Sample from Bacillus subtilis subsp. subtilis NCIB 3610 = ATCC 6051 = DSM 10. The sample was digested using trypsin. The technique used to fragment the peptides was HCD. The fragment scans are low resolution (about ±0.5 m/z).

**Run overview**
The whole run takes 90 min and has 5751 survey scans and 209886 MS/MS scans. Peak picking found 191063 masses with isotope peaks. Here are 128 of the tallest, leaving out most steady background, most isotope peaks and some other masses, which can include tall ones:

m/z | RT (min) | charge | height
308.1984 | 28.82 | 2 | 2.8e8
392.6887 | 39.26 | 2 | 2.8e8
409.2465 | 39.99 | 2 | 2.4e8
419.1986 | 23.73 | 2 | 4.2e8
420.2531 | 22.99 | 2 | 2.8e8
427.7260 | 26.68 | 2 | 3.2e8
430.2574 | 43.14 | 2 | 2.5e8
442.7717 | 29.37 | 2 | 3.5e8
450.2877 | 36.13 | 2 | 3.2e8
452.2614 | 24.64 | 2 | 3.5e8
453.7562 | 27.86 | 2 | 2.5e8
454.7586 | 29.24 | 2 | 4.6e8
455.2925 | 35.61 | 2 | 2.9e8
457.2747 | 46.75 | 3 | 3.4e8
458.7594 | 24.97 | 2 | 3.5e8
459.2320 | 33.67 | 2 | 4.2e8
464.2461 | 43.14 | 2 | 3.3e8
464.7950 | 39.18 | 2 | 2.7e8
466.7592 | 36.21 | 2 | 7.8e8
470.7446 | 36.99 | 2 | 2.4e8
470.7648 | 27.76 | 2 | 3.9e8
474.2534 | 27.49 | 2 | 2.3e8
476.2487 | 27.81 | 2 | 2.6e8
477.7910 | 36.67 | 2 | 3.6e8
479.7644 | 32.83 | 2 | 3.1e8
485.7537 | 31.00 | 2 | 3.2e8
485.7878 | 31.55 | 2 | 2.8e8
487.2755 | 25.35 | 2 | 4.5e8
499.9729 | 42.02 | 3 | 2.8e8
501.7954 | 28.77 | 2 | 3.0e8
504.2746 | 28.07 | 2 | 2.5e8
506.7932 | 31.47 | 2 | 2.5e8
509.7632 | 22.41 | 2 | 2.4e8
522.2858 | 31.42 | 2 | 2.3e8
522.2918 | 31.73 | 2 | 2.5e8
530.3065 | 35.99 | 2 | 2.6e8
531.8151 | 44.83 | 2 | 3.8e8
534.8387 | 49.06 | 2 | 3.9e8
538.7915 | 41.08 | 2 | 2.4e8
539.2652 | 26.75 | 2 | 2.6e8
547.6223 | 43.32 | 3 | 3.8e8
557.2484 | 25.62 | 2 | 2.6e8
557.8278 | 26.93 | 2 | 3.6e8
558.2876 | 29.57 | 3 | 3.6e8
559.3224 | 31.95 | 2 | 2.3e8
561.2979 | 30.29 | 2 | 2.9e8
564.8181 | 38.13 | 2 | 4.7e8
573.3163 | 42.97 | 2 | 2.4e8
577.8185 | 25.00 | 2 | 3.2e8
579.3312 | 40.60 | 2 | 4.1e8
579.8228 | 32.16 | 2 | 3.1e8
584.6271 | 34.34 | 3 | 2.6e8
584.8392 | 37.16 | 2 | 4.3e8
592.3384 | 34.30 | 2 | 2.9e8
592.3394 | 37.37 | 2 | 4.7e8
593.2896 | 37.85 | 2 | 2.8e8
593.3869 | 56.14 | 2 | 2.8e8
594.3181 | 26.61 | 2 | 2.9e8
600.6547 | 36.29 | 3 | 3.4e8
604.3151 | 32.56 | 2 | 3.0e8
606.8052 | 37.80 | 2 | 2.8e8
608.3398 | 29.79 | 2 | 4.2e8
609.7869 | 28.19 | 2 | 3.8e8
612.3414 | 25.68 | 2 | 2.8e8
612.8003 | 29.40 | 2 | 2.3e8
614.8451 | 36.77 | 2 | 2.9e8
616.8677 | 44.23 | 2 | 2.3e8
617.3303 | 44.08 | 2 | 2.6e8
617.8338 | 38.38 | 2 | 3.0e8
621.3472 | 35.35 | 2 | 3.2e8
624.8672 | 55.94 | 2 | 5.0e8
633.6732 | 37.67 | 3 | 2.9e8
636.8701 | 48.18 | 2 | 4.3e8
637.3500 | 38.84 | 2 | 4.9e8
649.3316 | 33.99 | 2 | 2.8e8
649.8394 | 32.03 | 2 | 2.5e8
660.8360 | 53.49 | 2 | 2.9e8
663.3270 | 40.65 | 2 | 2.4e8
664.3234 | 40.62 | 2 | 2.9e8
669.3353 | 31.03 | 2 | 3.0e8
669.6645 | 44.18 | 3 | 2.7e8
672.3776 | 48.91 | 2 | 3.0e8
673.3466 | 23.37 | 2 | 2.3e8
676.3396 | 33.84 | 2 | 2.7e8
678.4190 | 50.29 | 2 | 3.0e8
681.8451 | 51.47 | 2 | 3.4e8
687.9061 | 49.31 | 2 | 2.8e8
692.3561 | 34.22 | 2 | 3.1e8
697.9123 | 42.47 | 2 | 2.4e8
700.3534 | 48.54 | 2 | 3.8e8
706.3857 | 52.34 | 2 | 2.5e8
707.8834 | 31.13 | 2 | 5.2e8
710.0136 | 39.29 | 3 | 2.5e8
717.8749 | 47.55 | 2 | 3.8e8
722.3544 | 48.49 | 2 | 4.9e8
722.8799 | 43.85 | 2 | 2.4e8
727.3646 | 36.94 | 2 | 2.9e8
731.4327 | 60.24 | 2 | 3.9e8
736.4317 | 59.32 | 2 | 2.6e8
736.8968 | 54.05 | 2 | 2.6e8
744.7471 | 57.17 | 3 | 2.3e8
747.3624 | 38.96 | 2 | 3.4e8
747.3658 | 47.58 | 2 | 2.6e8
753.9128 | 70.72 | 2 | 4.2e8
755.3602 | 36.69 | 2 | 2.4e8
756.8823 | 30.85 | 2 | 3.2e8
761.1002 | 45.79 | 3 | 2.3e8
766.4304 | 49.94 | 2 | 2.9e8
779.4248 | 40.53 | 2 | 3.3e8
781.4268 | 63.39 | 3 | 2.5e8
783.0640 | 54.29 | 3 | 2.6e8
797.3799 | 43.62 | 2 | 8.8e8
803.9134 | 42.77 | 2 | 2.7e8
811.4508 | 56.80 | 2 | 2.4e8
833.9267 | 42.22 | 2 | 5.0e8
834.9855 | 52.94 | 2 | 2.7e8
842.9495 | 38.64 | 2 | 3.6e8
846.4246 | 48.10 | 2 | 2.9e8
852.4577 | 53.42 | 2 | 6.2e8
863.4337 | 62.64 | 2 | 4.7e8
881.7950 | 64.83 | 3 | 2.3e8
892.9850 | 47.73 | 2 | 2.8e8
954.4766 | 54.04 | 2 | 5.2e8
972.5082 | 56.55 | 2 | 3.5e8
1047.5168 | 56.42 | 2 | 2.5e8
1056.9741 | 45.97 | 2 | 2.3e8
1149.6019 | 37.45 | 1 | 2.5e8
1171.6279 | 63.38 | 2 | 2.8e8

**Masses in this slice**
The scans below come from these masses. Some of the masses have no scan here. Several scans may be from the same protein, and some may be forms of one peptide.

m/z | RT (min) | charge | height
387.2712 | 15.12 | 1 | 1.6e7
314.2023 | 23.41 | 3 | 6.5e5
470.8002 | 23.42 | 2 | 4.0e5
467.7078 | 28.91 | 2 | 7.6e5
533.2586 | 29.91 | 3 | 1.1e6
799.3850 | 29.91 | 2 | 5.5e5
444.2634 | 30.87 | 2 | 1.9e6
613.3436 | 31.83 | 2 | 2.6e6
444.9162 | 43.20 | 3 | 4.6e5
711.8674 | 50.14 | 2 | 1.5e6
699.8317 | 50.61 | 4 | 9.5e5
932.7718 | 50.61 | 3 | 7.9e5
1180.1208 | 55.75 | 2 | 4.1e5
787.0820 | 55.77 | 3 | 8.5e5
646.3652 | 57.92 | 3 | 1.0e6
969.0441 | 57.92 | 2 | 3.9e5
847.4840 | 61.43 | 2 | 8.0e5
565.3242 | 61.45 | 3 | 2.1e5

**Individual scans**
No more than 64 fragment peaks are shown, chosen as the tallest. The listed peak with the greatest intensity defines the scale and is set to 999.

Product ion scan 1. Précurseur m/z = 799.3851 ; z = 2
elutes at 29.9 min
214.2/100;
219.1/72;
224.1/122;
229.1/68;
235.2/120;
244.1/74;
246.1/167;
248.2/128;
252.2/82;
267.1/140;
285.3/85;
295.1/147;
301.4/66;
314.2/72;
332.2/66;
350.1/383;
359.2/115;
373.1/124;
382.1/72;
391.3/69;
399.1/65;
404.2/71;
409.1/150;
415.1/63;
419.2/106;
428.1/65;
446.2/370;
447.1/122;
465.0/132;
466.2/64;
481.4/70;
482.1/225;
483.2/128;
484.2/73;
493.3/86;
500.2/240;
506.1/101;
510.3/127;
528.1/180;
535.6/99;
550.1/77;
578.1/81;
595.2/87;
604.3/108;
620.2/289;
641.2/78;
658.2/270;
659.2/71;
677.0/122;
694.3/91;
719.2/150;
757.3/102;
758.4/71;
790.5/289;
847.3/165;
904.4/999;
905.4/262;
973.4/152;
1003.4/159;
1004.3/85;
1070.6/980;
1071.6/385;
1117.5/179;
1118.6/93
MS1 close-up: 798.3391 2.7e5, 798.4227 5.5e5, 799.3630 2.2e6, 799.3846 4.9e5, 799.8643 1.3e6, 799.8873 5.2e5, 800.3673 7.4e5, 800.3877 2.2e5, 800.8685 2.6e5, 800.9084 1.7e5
Peak identities:
246.1 → y2 +AR
359.2 → y3 +L
446.2 → y4 +S
658.2 → y6 +PD
757.3 → y7 +V
973.4 → y9 +SE
1070.6 → y10 +P
604.3 → y11 2+ +H
391.3 → b3 +EFN
528.1 → b4 +H
677.0 → b12 2+
229.1 → y2-NH3
428.1 → y4-H2O
641.2 → y6-NH3
373.1 → b3-H2O
694.3 → b6-H2O
500.2 → a4
790.5 → precursor-H2O 2+
447.1 → y4 M+1
659.2 → y6 M+1
1071.6 → y10 M+1
Call: EFNHPSEVPDSLAR - almost certain

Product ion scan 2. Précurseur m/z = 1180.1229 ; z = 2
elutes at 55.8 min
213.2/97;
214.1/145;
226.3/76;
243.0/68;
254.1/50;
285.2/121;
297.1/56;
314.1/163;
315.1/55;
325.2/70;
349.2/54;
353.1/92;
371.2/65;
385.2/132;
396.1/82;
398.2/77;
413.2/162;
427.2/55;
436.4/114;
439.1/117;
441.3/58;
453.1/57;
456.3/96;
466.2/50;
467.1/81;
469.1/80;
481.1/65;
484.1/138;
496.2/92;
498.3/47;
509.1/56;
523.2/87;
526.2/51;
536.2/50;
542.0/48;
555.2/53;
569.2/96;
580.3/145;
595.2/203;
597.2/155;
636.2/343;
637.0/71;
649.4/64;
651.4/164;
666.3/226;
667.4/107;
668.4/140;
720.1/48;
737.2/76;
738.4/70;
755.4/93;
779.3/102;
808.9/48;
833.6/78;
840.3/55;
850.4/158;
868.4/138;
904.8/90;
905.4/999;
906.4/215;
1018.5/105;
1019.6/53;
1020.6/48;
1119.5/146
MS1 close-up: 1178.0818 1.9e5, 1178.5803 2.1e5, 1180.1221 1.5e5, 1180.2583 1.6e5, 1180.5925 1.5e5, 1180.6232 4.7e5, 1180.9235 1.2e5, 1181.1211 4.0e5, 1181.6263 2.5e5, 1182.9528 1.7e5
Peak identities:
349.2 → y3 +SSR
436.4 → y4 +S
523.2 → y5 +S
636.2 → y6 +I
905.4 → y9 +PGD
1018.5 → y10 +I
1119.5 → y11 +T
314.1 → b3 +AQN
413.2 → b4 +V
484.1 → b5 +A
597.2 → b6 +L
668.4 → b7 +A
755.4 → b8 +S
868.4 → b9 +L
297.1 → b3-NH3
396.1 → b4-NH3
466.2 → b5-H2O
467.1 → b5-NH3
580.3 → b6-NH3
651.4 → b7-NH3
850.4 → b9-H2O
385.2 → a4
456.3 → a5
569.2 → a6
840.3 → a9
637.0 → y6 M+1
906.4 → y9 M+1
1019.6 → y10 M+1
Call: AQNVALASLPQFTIPGDISSSSR - almost certain

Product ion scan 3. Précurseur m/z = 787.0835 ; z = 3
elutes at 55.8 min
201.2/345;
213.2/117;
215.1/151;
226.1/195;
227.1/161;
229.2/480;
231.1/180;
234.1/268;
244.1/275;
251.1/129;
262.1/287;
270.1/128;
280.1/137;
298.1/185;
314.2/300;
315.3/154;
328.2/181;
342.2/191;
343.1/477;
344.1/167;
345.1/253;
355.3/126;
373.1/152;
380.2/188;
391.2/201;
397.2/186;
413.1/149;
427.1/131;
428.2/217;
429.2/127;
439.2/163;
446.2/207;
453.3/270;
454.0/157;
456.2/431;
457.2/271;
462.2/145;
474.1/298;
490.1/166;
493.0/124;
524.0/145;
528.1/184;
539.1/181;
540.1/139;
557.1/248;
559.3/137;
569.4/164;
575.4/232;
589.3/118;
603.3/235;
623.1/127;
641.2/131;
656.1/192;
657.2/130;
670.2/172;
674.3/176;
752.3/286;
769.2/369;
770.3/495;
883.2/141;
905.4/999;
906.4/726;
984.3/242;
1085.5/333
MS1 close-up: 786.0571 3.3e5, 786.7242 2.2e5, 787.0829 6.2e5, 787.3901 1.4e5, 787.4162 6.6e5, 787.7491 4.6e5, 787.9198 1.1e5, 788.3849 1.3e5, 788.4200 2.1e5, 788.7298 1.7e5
The same neutral mass as scan 2, in a different charge state and at about the same time. The peaks in common include scan 2's b3, b4 and y9.
Peak identities:
262.1 → y2 +SR
905.4 → y9
453.3 → y9 2+
314.2 → b3 +AQN
413.1 → b4 +V
244.1 → y2-H2O
906.4 → y9 M+1
Call: AQNVALASLPQFTIPGDISSSSR - about even

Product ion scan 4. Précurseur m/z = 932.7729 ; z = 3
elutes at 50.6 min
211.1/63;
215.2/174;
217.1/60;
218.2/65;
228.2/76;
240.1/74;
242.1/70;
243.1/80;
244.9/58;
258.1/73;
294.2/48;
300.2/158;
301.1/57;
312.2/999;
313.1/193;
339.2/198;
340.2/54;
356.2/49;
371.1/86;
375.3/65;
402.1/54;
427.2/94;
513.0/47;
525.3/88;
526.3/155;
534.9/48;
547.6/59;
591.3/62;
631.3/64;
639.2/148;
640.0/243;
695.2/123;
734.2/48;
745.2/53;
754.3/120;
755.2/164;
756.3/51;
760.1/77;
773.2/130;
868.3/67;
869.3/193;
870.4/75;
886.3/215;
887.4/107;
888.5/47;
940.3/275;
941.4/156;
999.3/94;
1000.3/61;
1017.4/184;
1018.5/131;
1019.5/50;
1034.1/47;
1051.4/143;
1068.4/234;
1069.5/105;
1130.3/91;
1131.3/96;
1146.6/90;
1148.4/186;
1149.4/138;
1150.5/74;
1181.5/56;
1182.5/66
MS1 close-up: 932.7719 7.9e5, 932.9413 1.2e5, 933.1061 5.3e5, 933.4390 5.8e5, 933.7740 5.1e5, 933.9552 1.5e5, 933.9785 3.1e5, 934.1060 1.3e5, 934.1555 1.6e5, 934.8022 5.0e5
Peak identities:
312.2 → y2 +HR
427.2 → y3 +D
526.3 → y4 +V
639.2 → y5 +I
754.3 → y6 +D
869.3 → y7 +D
940.3 → y8 +A
1068.4 → y9 +Q
534.9 → y9 2+
1181.5 → y10 +L
591.3 → y10 2+
640.0 → y11 2+ +P
243.1 → b2 +EL
773.2 → b6
886.3 → b7 +L
1017.4 → b8 +M
1148.4 → b9 +M
294.2 → y2-H2O
1051.4 → y9-NH3
755.2 → b6-H2O
868.3 → b7-H2O
999.3 → b8-H2O
1130.3 → b9-H2O
215.2 → a2
756.3 → b6-H2O M+1
870.4 → y7 M+1
887.4 → b7 M+1
941.4 → y8 M+1
1000.3 → b8-H2O M+1
1018.5 → b8 M+1
1069.5 → y9 M+1
1149.4 → b9 M+1
Call: ELDDYHLMMIEQPLQADDIVDHR - almost certain

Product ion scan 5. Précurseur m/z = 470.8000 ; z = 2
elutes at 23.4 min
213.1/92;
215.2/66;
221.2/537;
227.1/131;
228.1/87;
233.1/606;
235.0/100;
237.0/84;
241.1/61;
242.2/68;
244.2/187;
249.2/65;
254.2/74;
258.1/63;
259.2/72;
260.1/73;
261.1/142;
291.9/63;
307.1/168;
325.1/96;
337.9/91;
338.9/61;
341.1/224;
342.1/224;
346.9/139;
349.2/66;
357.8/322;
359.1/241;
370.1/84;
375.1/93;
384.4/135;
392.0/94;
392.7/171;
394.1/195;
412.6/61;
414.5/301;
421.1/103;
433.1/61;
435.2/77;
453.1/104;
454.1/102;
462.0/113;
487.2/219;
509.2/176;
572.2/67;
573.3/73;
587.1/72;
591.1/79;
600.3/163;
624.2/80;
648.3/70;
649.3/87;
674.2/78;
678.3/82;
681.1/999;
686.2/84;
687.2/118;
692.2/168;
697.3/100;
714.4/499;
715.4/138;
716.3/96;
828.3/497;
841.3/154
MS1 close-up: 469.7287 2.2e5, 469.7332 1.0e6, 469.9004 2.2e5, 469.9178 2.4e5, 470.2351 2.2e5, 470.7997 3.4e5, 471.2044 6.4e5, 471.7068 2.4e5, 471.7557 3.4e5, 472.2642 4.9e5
Peak identities:
359.1 → y3 +PSR
487.2 → y4 +K
600.3 → y5 +I
714.4 → y6 +N
357.8 → y6 2+
414.5 → y7 2+ +I
227.1 → b2 +II
341.1 → b3 +N
462.0 → precursor-H2O 2+
715.4 → y6 M+1
Call: IINIKPSR - highly likely

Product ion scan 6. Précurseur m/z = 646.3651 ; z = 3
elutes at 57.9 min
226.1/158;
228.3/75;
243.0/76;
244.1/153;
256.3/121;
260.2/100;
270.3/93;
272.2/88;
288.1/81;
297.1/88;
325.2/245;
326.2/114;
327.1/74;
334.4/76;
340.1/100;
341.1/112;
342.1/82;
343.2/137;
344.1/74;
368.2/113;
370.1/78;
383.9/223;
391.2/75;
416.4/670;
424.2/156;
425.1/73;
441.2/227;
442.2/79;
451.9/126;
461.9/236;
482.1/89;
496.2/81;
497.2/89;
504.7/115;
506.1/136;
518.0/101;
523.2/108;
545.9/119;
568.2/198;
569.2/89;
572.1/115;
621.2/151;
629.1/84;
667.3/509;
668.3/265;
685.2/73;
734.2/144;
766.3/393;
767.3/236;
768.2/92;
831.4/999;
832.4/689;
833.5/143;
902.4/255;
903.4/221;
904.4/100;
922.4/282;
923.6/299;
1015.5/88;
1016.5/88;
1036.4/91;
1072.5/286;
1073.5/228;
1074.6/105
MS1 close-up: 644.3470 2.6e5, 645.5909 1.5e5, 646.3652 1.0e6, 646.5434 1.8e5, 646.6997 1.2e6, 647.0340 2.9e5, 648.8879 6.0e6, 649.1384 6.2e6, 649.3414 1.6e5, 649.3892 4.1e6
Peak identities:
260.2 → y2 +LK
391.2 → y3 +M
506.1 → y4 +D
621.2 → y5 +D
734.2 → y6 +L
831.4 → y7 +P
416.4 → y7 2+
902.4 → y8 +A
451.9 → y8 2+
1015.5 → y9 +L
1072.5 → y10 +G
685.2 → y13 2+ +VVV
244.1 → b2 +DK
343.2 → b3 +V
256.3 → b5 2+ +PA
568.2 → b6 +G
667.3 → b7 +V
334.4 → b7 2+
766.3 → b8 +V
383.9 → b8 2+
922.4 → b10 +VG
461.9 → b10 2+
243.0 → y2-NH3
424.2 → b9-H2O 2+
569.2 → b6 M+1
668.3 → b7 M+1
767.3 → b8 M+1
832.4 → y7 M+1
1073.5 → y10 M+1
Call: DKVPAGVVVGLAPLDDMLK - almost certain

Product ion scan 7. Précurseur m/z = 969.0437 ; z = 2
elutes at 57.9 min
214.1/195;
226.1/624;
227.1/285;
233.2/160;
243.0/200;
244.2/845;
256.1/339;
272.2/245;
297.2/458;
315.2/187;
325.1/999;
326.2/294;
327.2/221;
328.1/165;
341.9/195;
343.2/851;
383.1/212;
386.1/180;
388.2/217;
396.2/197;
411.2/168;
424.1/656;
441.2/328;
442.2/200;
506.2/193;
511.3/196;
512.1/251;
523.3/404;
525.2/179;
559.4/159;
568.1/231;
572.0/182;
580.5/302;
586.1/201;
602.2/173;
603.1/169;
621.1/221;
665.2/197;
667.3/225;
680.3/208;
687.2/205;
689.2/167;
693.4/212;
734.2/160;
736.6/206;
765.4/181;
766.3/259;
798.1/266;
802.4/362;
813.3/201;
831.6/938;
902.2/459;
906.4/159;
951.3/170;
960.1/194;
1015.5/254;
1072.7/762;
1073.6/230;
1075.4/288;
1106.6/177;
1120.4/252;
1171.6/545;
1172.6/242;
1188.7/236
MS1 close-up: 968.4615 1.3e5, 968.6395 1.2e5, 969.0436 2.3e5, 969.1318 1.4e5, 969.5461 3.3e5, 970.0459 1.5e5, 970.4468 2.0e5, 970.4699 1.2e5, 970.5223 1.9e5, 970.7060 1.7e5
Same neutral mass as scan 6, at another charge and at about the same time. Shared peaks include scan 6's b8, y4, y5, y6, y7, y8, y9 and y10.
Peak identities:
506.2 → y4
621.1 → y5 +D
734.2 → y6 +L
831.6 → y7 +P
902.2 → y8 +A
1015.5 → y9 +L
1072.7 → y10 +G
1171.6 → y11 +V
798.1 → y16 2+
244.2 → b2 +DK
343.2 → b3 +V
511.3 → b5 +PA
568.1 → b6 +G
667.3 → b7 +V
766.3 → b8 +V
1106.6 → b12
226.1 → b2-H2O
325.1 → b3-H2O
315.2 → a3
960.1 → precursor-H2O 2+
1073.6 → y10 M+1
1172.6 → y11 M+1
Call: DKVPAGVVVGLAPLDDMLK - almost certain

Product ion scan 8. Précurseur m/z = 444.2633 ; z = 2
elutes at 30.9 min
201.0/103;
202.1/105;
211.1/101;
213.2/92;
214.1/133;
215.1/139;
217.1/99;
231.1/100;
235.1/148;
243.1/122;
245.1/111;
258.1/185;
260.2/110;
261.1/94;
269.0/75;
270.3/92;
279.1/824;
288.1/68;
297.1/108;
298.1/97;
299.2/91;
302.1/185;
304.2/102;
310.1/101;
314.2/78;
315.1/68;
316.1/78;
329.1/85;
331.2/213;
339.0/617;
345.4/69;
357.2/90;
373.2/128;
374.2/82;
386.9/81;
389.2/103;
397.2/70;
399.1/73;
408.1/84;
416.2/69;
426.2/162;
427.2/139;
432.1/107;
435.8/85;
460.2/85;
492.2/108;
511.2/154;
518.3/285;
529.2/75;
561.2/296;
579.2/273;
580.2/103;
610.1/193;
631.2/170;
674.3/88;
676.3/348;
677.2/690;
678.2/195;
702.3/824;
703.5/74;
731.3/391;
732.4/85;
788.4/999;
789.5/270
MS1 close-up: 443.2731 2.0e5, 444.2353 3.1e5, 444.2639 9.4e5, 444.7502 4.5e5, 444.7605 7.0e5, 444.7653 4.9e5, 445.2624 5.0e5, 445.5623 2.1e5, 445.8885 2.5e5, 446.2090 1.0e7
Peak identities:
260.2 → y2 +LK
331.2 → y3 +A
460.2 → y4 +E
561.2 → y5 +T
674.3 → y6 +L
731.3 → y7 +G
788.4 → y8 +G
214.1 → b3 +VGG
243.1 → y2-NH3
314.2 → y3-NH3
529.2 → a6
732.4 → y7 M+1
789.5 → y8 M+1
Call: VGGLTEALK - almost certain

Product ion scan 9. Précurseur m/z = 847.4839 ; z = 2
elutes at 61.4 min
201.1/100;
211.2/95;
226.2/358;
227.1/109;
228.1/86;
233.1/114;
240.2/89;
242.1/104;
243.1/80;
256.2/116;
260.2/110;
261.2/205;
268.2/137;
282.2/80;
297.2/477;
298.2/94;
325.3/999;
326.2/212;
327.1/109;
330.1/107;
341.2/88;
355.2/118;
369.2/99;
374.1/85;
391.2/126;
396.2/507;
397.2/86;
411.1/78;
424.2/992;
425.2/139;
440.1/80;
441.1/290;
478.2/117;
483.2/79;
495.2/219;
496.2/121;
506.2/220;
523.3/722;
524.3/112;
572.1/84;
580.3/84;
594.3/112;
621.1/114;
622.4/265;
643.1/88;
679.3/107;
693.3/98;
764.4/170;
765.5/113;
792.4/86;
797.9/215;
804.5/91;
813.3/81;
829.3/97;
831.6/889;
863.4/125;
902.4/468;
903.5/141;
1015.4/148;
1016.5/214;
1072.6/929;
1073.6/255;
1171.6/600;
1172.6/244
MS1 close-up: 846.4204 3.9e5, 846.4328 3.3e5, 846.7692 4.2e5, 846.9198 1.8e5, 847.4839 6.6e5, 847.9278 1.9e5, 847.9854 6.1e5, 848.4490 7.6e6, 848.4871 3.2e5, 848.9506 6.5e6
Relative to scan 7, the neutral mass is about 243.12 Da lighter. Recurring here: that scan's y4, y5, y7, y8, y9, y10, y11 and y16 2+. Moved by the same mass: that scan's b5 to 268.2 (b3 here), b6 to 325.3 (b4 here), b7 to 424.2 (b5 here), b8 to 523.3 (b6 here), b12 to 863.4 (b10 here).
Peak identities:
260.2 → y2 +LK
391.2 → y3 +M
506.2 → y4 +D
621.1 → y5 +D
831.6 → y7 +PL
902.4 → y8 +A
1015.4 → y9 +L
1072.6 → y10 +G
1171.6 → y11 +V
797.9 → y16 2+
268.2 → b3 +VPA
325.3 → b4 +G
424.2 → b5 +V
523.3 → b6 +V
622.4 → b7 +V
679.3 → b8 +G
792.4 → b9 +L
863.4 → b10 +A
242.1 → y2-H2O
374.1 → y3-NH3
240.2 → a3
297.2 → a4
396.2 → a5
495.2 → a6
425.2 → b5 M+1
524.3 → b6 M+1
903.5 → y8 M+1
1172.6 → y11 M+1
Call: VPAGVVVGLAPLDDMLK - almost certain

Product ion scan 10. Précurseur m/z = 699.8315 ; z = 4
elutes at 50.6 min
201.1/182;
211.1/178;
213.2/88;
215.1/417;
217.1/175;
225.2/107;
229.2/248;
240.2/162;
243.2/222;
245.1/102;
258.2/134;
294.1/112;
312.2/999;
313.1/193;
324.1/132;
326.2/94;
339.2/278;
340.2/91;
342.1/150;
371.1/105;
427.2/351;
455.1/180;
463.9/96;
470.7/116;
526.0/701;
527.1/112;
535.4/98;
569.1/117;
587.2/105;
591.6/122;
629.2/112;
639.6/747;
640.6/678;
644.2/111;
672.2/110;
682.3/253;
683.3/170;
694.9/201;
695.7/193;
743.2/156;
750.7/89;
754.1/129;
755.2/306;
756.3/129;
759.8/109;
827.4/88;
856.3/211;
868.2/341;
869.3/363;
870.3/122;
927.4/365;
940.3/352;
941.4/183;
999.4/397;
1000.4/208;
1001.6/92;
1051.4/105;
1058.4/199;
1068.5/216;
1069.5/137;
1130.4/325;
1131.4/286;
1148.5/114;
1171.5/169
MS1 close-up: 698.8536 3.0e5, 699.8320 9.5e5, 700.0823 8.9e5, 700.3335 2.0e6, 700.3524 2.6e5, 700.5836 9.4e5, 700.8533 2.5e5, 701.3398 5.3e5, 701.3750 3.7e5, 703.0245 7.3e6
The same neutral mass as scan 4, in a different charge state and at about the same time. Recurring here: that scan's b2, b9, y2, y3, y4, y7, y8 and y9.
Peak identities:
312.2 → y2 +HR
427.2 → y3 +D
526.0 → y4 +V
869.3 → y7 +DDI
940.3 → y8 +A
470.7 → y8 2+
1068.5 → y9 +Q
243.2 → b2 +EL
1148.5 → b9
294.1 → y2-H2O
1051.4 → y9-NH3
225.2 → b2-H2O
455.1 → b4-H2O
755.2 → b6-H2O
999.4 → b8-H2O
1130.4 → b9-H2O
215.1 → a2
639.6 → y11 2+ or y5
527.1 → y4 M+1
756.3 → b6-H2O M+1
870.3 → y7 M+1
941.4 → y8 M+1
1000.4 → b8-H2O M+1
1069.5 → y9 M+1
1131.4 → b9-H2O M+1
Call: ELDDYHLMMIEQPLQADDIVDHR - almost certain

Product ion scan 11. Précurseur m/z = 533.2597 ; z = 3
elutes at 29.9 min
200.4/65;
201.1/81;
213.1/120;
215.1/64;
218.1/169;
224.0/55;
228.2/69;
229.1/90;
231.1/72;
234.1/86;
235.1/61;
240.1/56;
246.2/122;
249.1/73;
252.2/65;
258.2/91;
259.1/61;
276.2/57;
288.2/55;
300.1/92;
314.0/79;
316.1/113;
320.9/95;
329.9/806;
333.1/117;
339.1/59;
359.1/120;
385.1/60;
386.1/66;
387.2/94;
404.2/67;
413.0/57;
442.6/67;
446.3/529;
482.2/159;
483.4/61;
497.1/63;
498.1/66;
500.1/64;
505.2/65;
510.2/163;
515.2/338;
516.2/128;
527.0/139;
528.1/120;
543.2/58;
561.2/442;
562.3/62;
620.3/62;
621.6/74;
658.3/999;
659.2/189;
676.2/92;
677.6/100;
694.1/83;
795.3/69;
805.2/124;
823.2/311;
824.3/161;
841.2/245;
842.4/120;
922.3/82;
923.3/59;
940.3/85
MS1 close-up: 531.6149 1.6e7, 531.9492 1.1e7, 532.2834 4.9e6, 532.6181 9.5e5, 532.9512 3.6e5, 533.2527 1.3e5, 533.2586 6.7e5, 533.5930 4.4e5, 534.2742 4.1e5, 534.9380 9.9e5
Same neutral mass as scan 1, at another charge and at about the same time. Recurring here: that scan's y2, y3, y4 and y6.
Peak identities:
246.2 → y2 +AR
359.1 → y3 +L
446.3 → y4 +S
561.2 → y5 +D
658.3 → y6 +P
329.9 → y6 2+
841.2 → b7
940.3 → b8 +V
620.3 → b11 2+ +PDS
229.1 → y2-NH3
543.2 → y5-H2O
694.1 → b6-H2O
823.2 → b7-H2O
922.3 → b8-H2O
249.1 → a2
500.1 → a4
510.2 → b9-H2O 2+ or b4-H2O
562.3 → y5 M+1
659.2 → y6 M+1
824.3 → b7-H2O M+1
842.4 → b7 M+1
Call: EFNHPSEVPDSLAR - almost certain

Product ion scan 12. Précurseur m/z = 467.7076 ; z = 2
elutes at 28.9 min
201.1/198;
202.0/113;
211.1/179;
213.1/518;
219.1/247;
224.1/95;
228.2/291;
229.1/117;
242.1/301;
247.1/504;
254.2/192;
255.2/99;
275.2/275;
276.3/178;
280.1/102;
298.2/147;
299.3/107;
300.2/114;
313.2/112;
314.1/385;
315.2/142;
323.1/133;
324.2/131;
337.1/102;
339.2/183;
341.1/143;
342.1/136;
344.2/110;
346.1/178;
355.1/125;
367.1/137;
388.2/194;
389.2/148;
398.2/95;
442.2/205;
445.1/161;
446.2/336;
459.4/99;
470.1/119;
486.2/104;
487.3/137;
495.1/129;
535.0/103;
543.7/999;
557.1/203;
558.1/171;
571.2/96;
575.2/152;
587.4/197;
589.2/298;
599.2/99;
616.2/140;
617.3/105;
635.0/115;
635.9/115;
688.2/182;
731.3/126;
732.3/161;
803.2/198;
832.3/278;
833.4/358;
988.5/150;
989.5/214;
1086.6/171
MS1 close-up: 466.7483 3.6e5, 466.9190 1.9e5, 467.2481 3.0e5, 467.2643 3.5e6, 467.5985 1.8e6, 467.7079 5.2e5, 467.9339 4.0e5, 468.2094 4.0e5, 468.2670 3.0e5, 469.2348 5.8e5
Peak identities:
213.1 → y2 +HG
341.1 → y3 +Q
442.2 → y4 +T
589.2 → y5 +F
688.2 → y6 +V
803.2 → y7 +D
247.1 → b2 +MD
346.1 → b3 +V
323.1 → y3-H2O
571.2 → y5-H2O
219.1 → a2
Call: MDVFTQHG - almost certain

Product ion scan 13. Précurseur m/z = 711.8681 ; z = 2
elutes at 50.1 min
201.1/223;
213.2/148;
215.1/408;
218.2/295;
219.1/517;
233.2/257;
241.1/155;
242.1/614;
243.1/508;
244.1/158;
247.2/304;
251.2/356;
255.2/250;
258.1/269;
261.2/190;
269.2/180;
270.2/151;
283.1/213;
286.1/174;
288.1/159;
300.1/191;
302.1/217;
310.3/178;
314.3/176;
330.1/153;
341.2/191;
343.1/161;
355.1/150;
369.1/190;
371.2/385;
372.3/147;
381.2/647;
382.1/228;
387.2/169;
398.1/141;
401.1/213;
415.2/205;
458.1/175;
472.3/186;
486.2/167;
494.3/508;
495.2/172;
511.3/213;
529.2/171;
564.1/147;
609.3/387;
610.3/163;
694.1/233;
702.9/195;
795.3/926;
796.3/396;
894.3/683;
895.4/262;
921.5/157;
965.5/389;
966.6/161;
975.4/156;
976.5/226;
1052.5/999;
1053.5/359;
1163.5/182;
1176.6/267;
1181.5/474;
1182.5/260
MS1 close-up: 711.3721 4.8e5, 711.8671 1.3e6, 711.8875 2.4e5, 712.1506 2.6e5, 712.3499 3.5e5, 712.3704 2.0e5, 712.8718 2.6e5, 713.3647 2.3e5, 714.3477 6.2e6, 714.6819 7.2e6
Peak identities:
218.2 → y2 +AK
381.2 → y3 +Y
494.3 → y4 +I
609.3 → y5 +D
795.3 → y6 +W
894.3 → y7 +V
965.5 → y8 +A
1052.5 → y9 +S
1181.5 → y10 +E
242.1 → b3 +AGL
371.2 → b4 +E
458.1 → b5 +S
529.2 → b6 +A
201.1 → y2-NH3
1163.5 → y10-H2O
511.3 → b6-H2O
343.1 → a4
702.9 → precursor-H2O 2+
382.1 → y3 M+1
495.2 → y4 M+1
796.3 → y6 M+1
895.4 → y7 M+1
966.6 → y8 M+1
1053.5 → y9 M+1
1182.5 → y10 M+1
Call: AGLESAVWDIYAK - almost certain

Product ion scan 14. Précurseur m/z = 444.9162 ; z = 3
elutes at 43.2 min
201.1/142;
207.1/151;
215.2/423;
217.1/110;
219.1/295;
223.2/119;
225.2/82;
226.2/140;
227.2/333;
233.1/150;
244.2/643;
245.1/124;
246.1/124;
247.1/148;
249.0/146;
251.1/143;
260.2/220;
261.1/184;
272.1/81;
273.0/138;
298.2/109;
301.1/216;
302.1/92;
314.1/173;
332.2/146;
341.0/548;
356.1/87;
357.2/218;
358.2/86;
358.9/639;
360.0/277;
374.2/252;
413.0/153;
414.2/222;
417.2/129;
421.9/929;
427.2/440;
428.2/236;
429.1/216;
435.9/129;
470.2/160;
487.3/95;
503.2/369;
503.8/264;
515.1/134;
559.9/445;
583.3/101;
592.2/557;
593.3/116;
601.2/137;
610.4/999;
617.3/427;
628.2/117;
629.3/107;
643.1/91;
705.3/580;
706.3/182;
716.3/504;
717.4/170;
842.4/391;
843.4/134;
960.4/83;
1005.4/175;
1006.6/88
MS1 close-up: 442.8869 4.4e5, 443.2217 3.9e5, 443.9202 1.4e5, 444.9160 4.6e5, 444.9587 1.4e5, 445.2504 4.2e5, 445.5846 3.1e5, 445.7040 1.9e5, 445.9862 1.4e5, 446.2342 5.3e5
Peak identities:
260.2 → y2 +LK
374.2 → y3 +N
592.2 → y5 +SM
705.3 → y6 +L
842.4 → y7 +H
421.9 → y7 2+
1005.4 → y8 +Y
503.2 → y8 2+
559.9 → y9 2+ +L
610.4 → y10 2+ +T
215.2 → b2 +IT
357.2 → y3-NH3
487.3 → y4-H2O
593.3 → y5 M+1
706.3 → y6 M+1
843.4 → y7 M+1
1006.6 → y8 M+1
Call: ITLYHLSMNLK - almost certain

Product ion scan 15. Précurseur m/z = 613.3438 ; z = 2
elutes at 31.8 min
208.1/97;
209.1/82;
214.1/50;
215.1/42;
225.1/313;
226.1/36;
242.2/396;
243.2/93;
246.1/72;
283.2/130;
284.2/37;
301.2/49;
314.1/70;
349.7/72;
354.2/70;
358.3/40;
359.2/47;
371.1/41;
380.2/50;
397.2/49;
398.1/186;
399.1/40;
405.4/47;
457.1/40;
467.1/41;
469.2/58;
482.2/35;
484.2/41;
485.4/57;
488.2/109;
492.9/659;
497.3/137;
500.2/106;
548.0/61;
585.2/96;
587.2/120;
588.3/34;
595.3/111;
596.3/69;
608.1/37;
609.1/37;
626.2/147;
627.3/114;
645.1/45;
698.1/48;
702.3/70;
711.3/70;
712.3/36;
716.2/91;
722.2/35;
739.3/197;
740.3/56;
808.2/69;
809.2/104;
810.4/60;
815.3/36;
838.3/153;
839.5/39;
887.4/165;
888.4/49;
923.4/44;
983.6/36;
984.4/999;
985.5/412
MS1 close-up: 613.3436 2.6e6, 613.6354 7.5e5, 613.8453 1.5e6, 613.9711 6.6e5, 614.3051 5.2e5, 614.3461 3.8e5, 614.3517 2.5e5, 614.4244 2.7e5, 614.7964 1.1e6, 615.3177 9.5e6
Peak identities:
246.1 → y2 +VK
359.2 → y3 +L
488.2 → y4 +E
587.2 → y5 +V
702.3 → y6 +D
887.4 → y8 +GQ
984.4 → y9 +P
492.9 → y9 2+
242.2 → b2 +IQ
225.1 → b2-NH3
214.1 → a2
588.3 → y5 M+1
888.4 → y8 M+1
985.5 → y9 M+1
Call: IQPGQDVELVK - almost certain

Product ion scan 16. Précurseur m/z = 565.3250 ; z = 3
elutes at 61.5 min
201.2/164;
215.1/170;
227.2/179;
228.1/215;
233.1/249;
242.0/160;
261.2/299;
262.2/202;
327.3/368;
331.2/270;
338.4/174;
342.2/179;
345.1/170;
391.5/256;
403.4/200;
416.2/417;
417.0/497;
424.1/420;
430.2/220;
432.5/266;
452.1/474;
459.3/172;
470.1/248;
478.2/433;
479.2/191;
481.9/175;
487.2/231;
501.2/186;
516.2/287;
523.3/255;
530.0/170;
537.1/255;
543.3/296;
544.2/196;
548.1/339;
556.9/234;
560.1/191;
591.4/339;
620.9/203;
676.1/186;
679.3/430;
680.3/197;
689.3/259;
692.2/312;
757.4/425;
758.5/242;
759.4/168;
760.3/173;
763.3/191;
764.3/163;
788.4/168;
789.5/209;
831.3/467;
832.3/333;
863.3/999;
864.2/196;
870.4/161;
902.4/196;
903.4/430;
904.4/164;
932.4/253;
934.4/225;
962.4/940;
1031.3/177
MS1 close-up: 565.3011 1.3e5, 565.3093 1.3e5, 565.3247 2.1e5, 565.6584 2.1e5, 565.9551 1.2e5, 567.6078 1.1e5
Same neutral mass as scan 9, at another charge and at about the same time. The peaks in common include scan 9's b5, b6, b8, b10, y7 and y8.
Peak identities:
831.3 → y7
416.2 → y7 2+
902.4 → y8 +A
452.1 → y8 2+
424.1 → b5
523.3 → b6 +V
679.3 → b8 +VG
863.3 → b10 +LA
432.5 → b10 2+
242.0 → y2-H2O
331.2 → b8-H2O 2+
537.1 → y10 2+ or b12 2+
680.3 → b8 M+1
864.2 → b10 M+1
Call: VPAGVVVGLAPLDDMLK - almost certain

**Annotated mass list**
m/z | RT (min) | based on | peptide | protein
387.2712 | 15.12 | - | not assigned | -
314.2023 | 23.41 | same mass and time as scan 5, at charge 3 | IINIKPSR | menC
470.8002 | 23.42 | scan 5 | IINIKPSR | menC
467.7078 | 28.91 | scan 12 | MDVFTQHG | menC
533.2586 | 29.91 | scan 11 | EFNHPSEVPDSLAR | menC
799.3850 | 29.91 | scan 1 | EFNHPSEVPDSLAR | menC
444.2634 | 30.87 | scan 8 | VGGLTEALK | menC
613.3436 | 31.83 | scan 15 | IQPGQDVELVK | menC
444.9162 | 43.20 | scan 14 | ITLYHLSMNLK | menC
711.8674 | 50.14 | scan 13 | AGLESAVWDIYAK | menC
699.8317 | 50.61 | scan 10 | ELDDYHLMMIEQPLQADDIVDHR | menC
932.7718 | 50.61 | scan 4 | ELDDYHLMMIEQPLQADDIVDHR | menC
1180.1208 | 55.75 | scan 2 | AQNVALASLPQFTIPGDISSSSR | menC
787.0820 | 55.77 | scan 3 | AQNVALASLPQFTIPGDISSSSR (uncertain) | menC, if the peptide is right
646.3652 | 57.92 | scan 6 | DKVPAGVVVGLAPLDDMLK | menC
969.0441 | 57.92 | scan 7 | DKVPAGVVVGLAPLDDMLK | menC
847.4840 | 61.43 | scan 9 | VPAGVVVGLAPLDDMLK | menC
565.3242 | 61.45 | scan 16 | VPAGVVVGLAPLDDMLK | menC

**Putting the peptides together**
- Scans 1, 2, 4, 5, 6, 7, 8, 9, 10, 11, 12, 13, 14, 15 and 16: 11 peptides of o-succinylbenzoate synthase (menC, O34514). These scans cover residues 7-17, 81-94, 103-115, 130-148, 165-175, 204-226, 259-275, 300-322 and 364-371 of its 371 residues. Scan 3 may belong here too.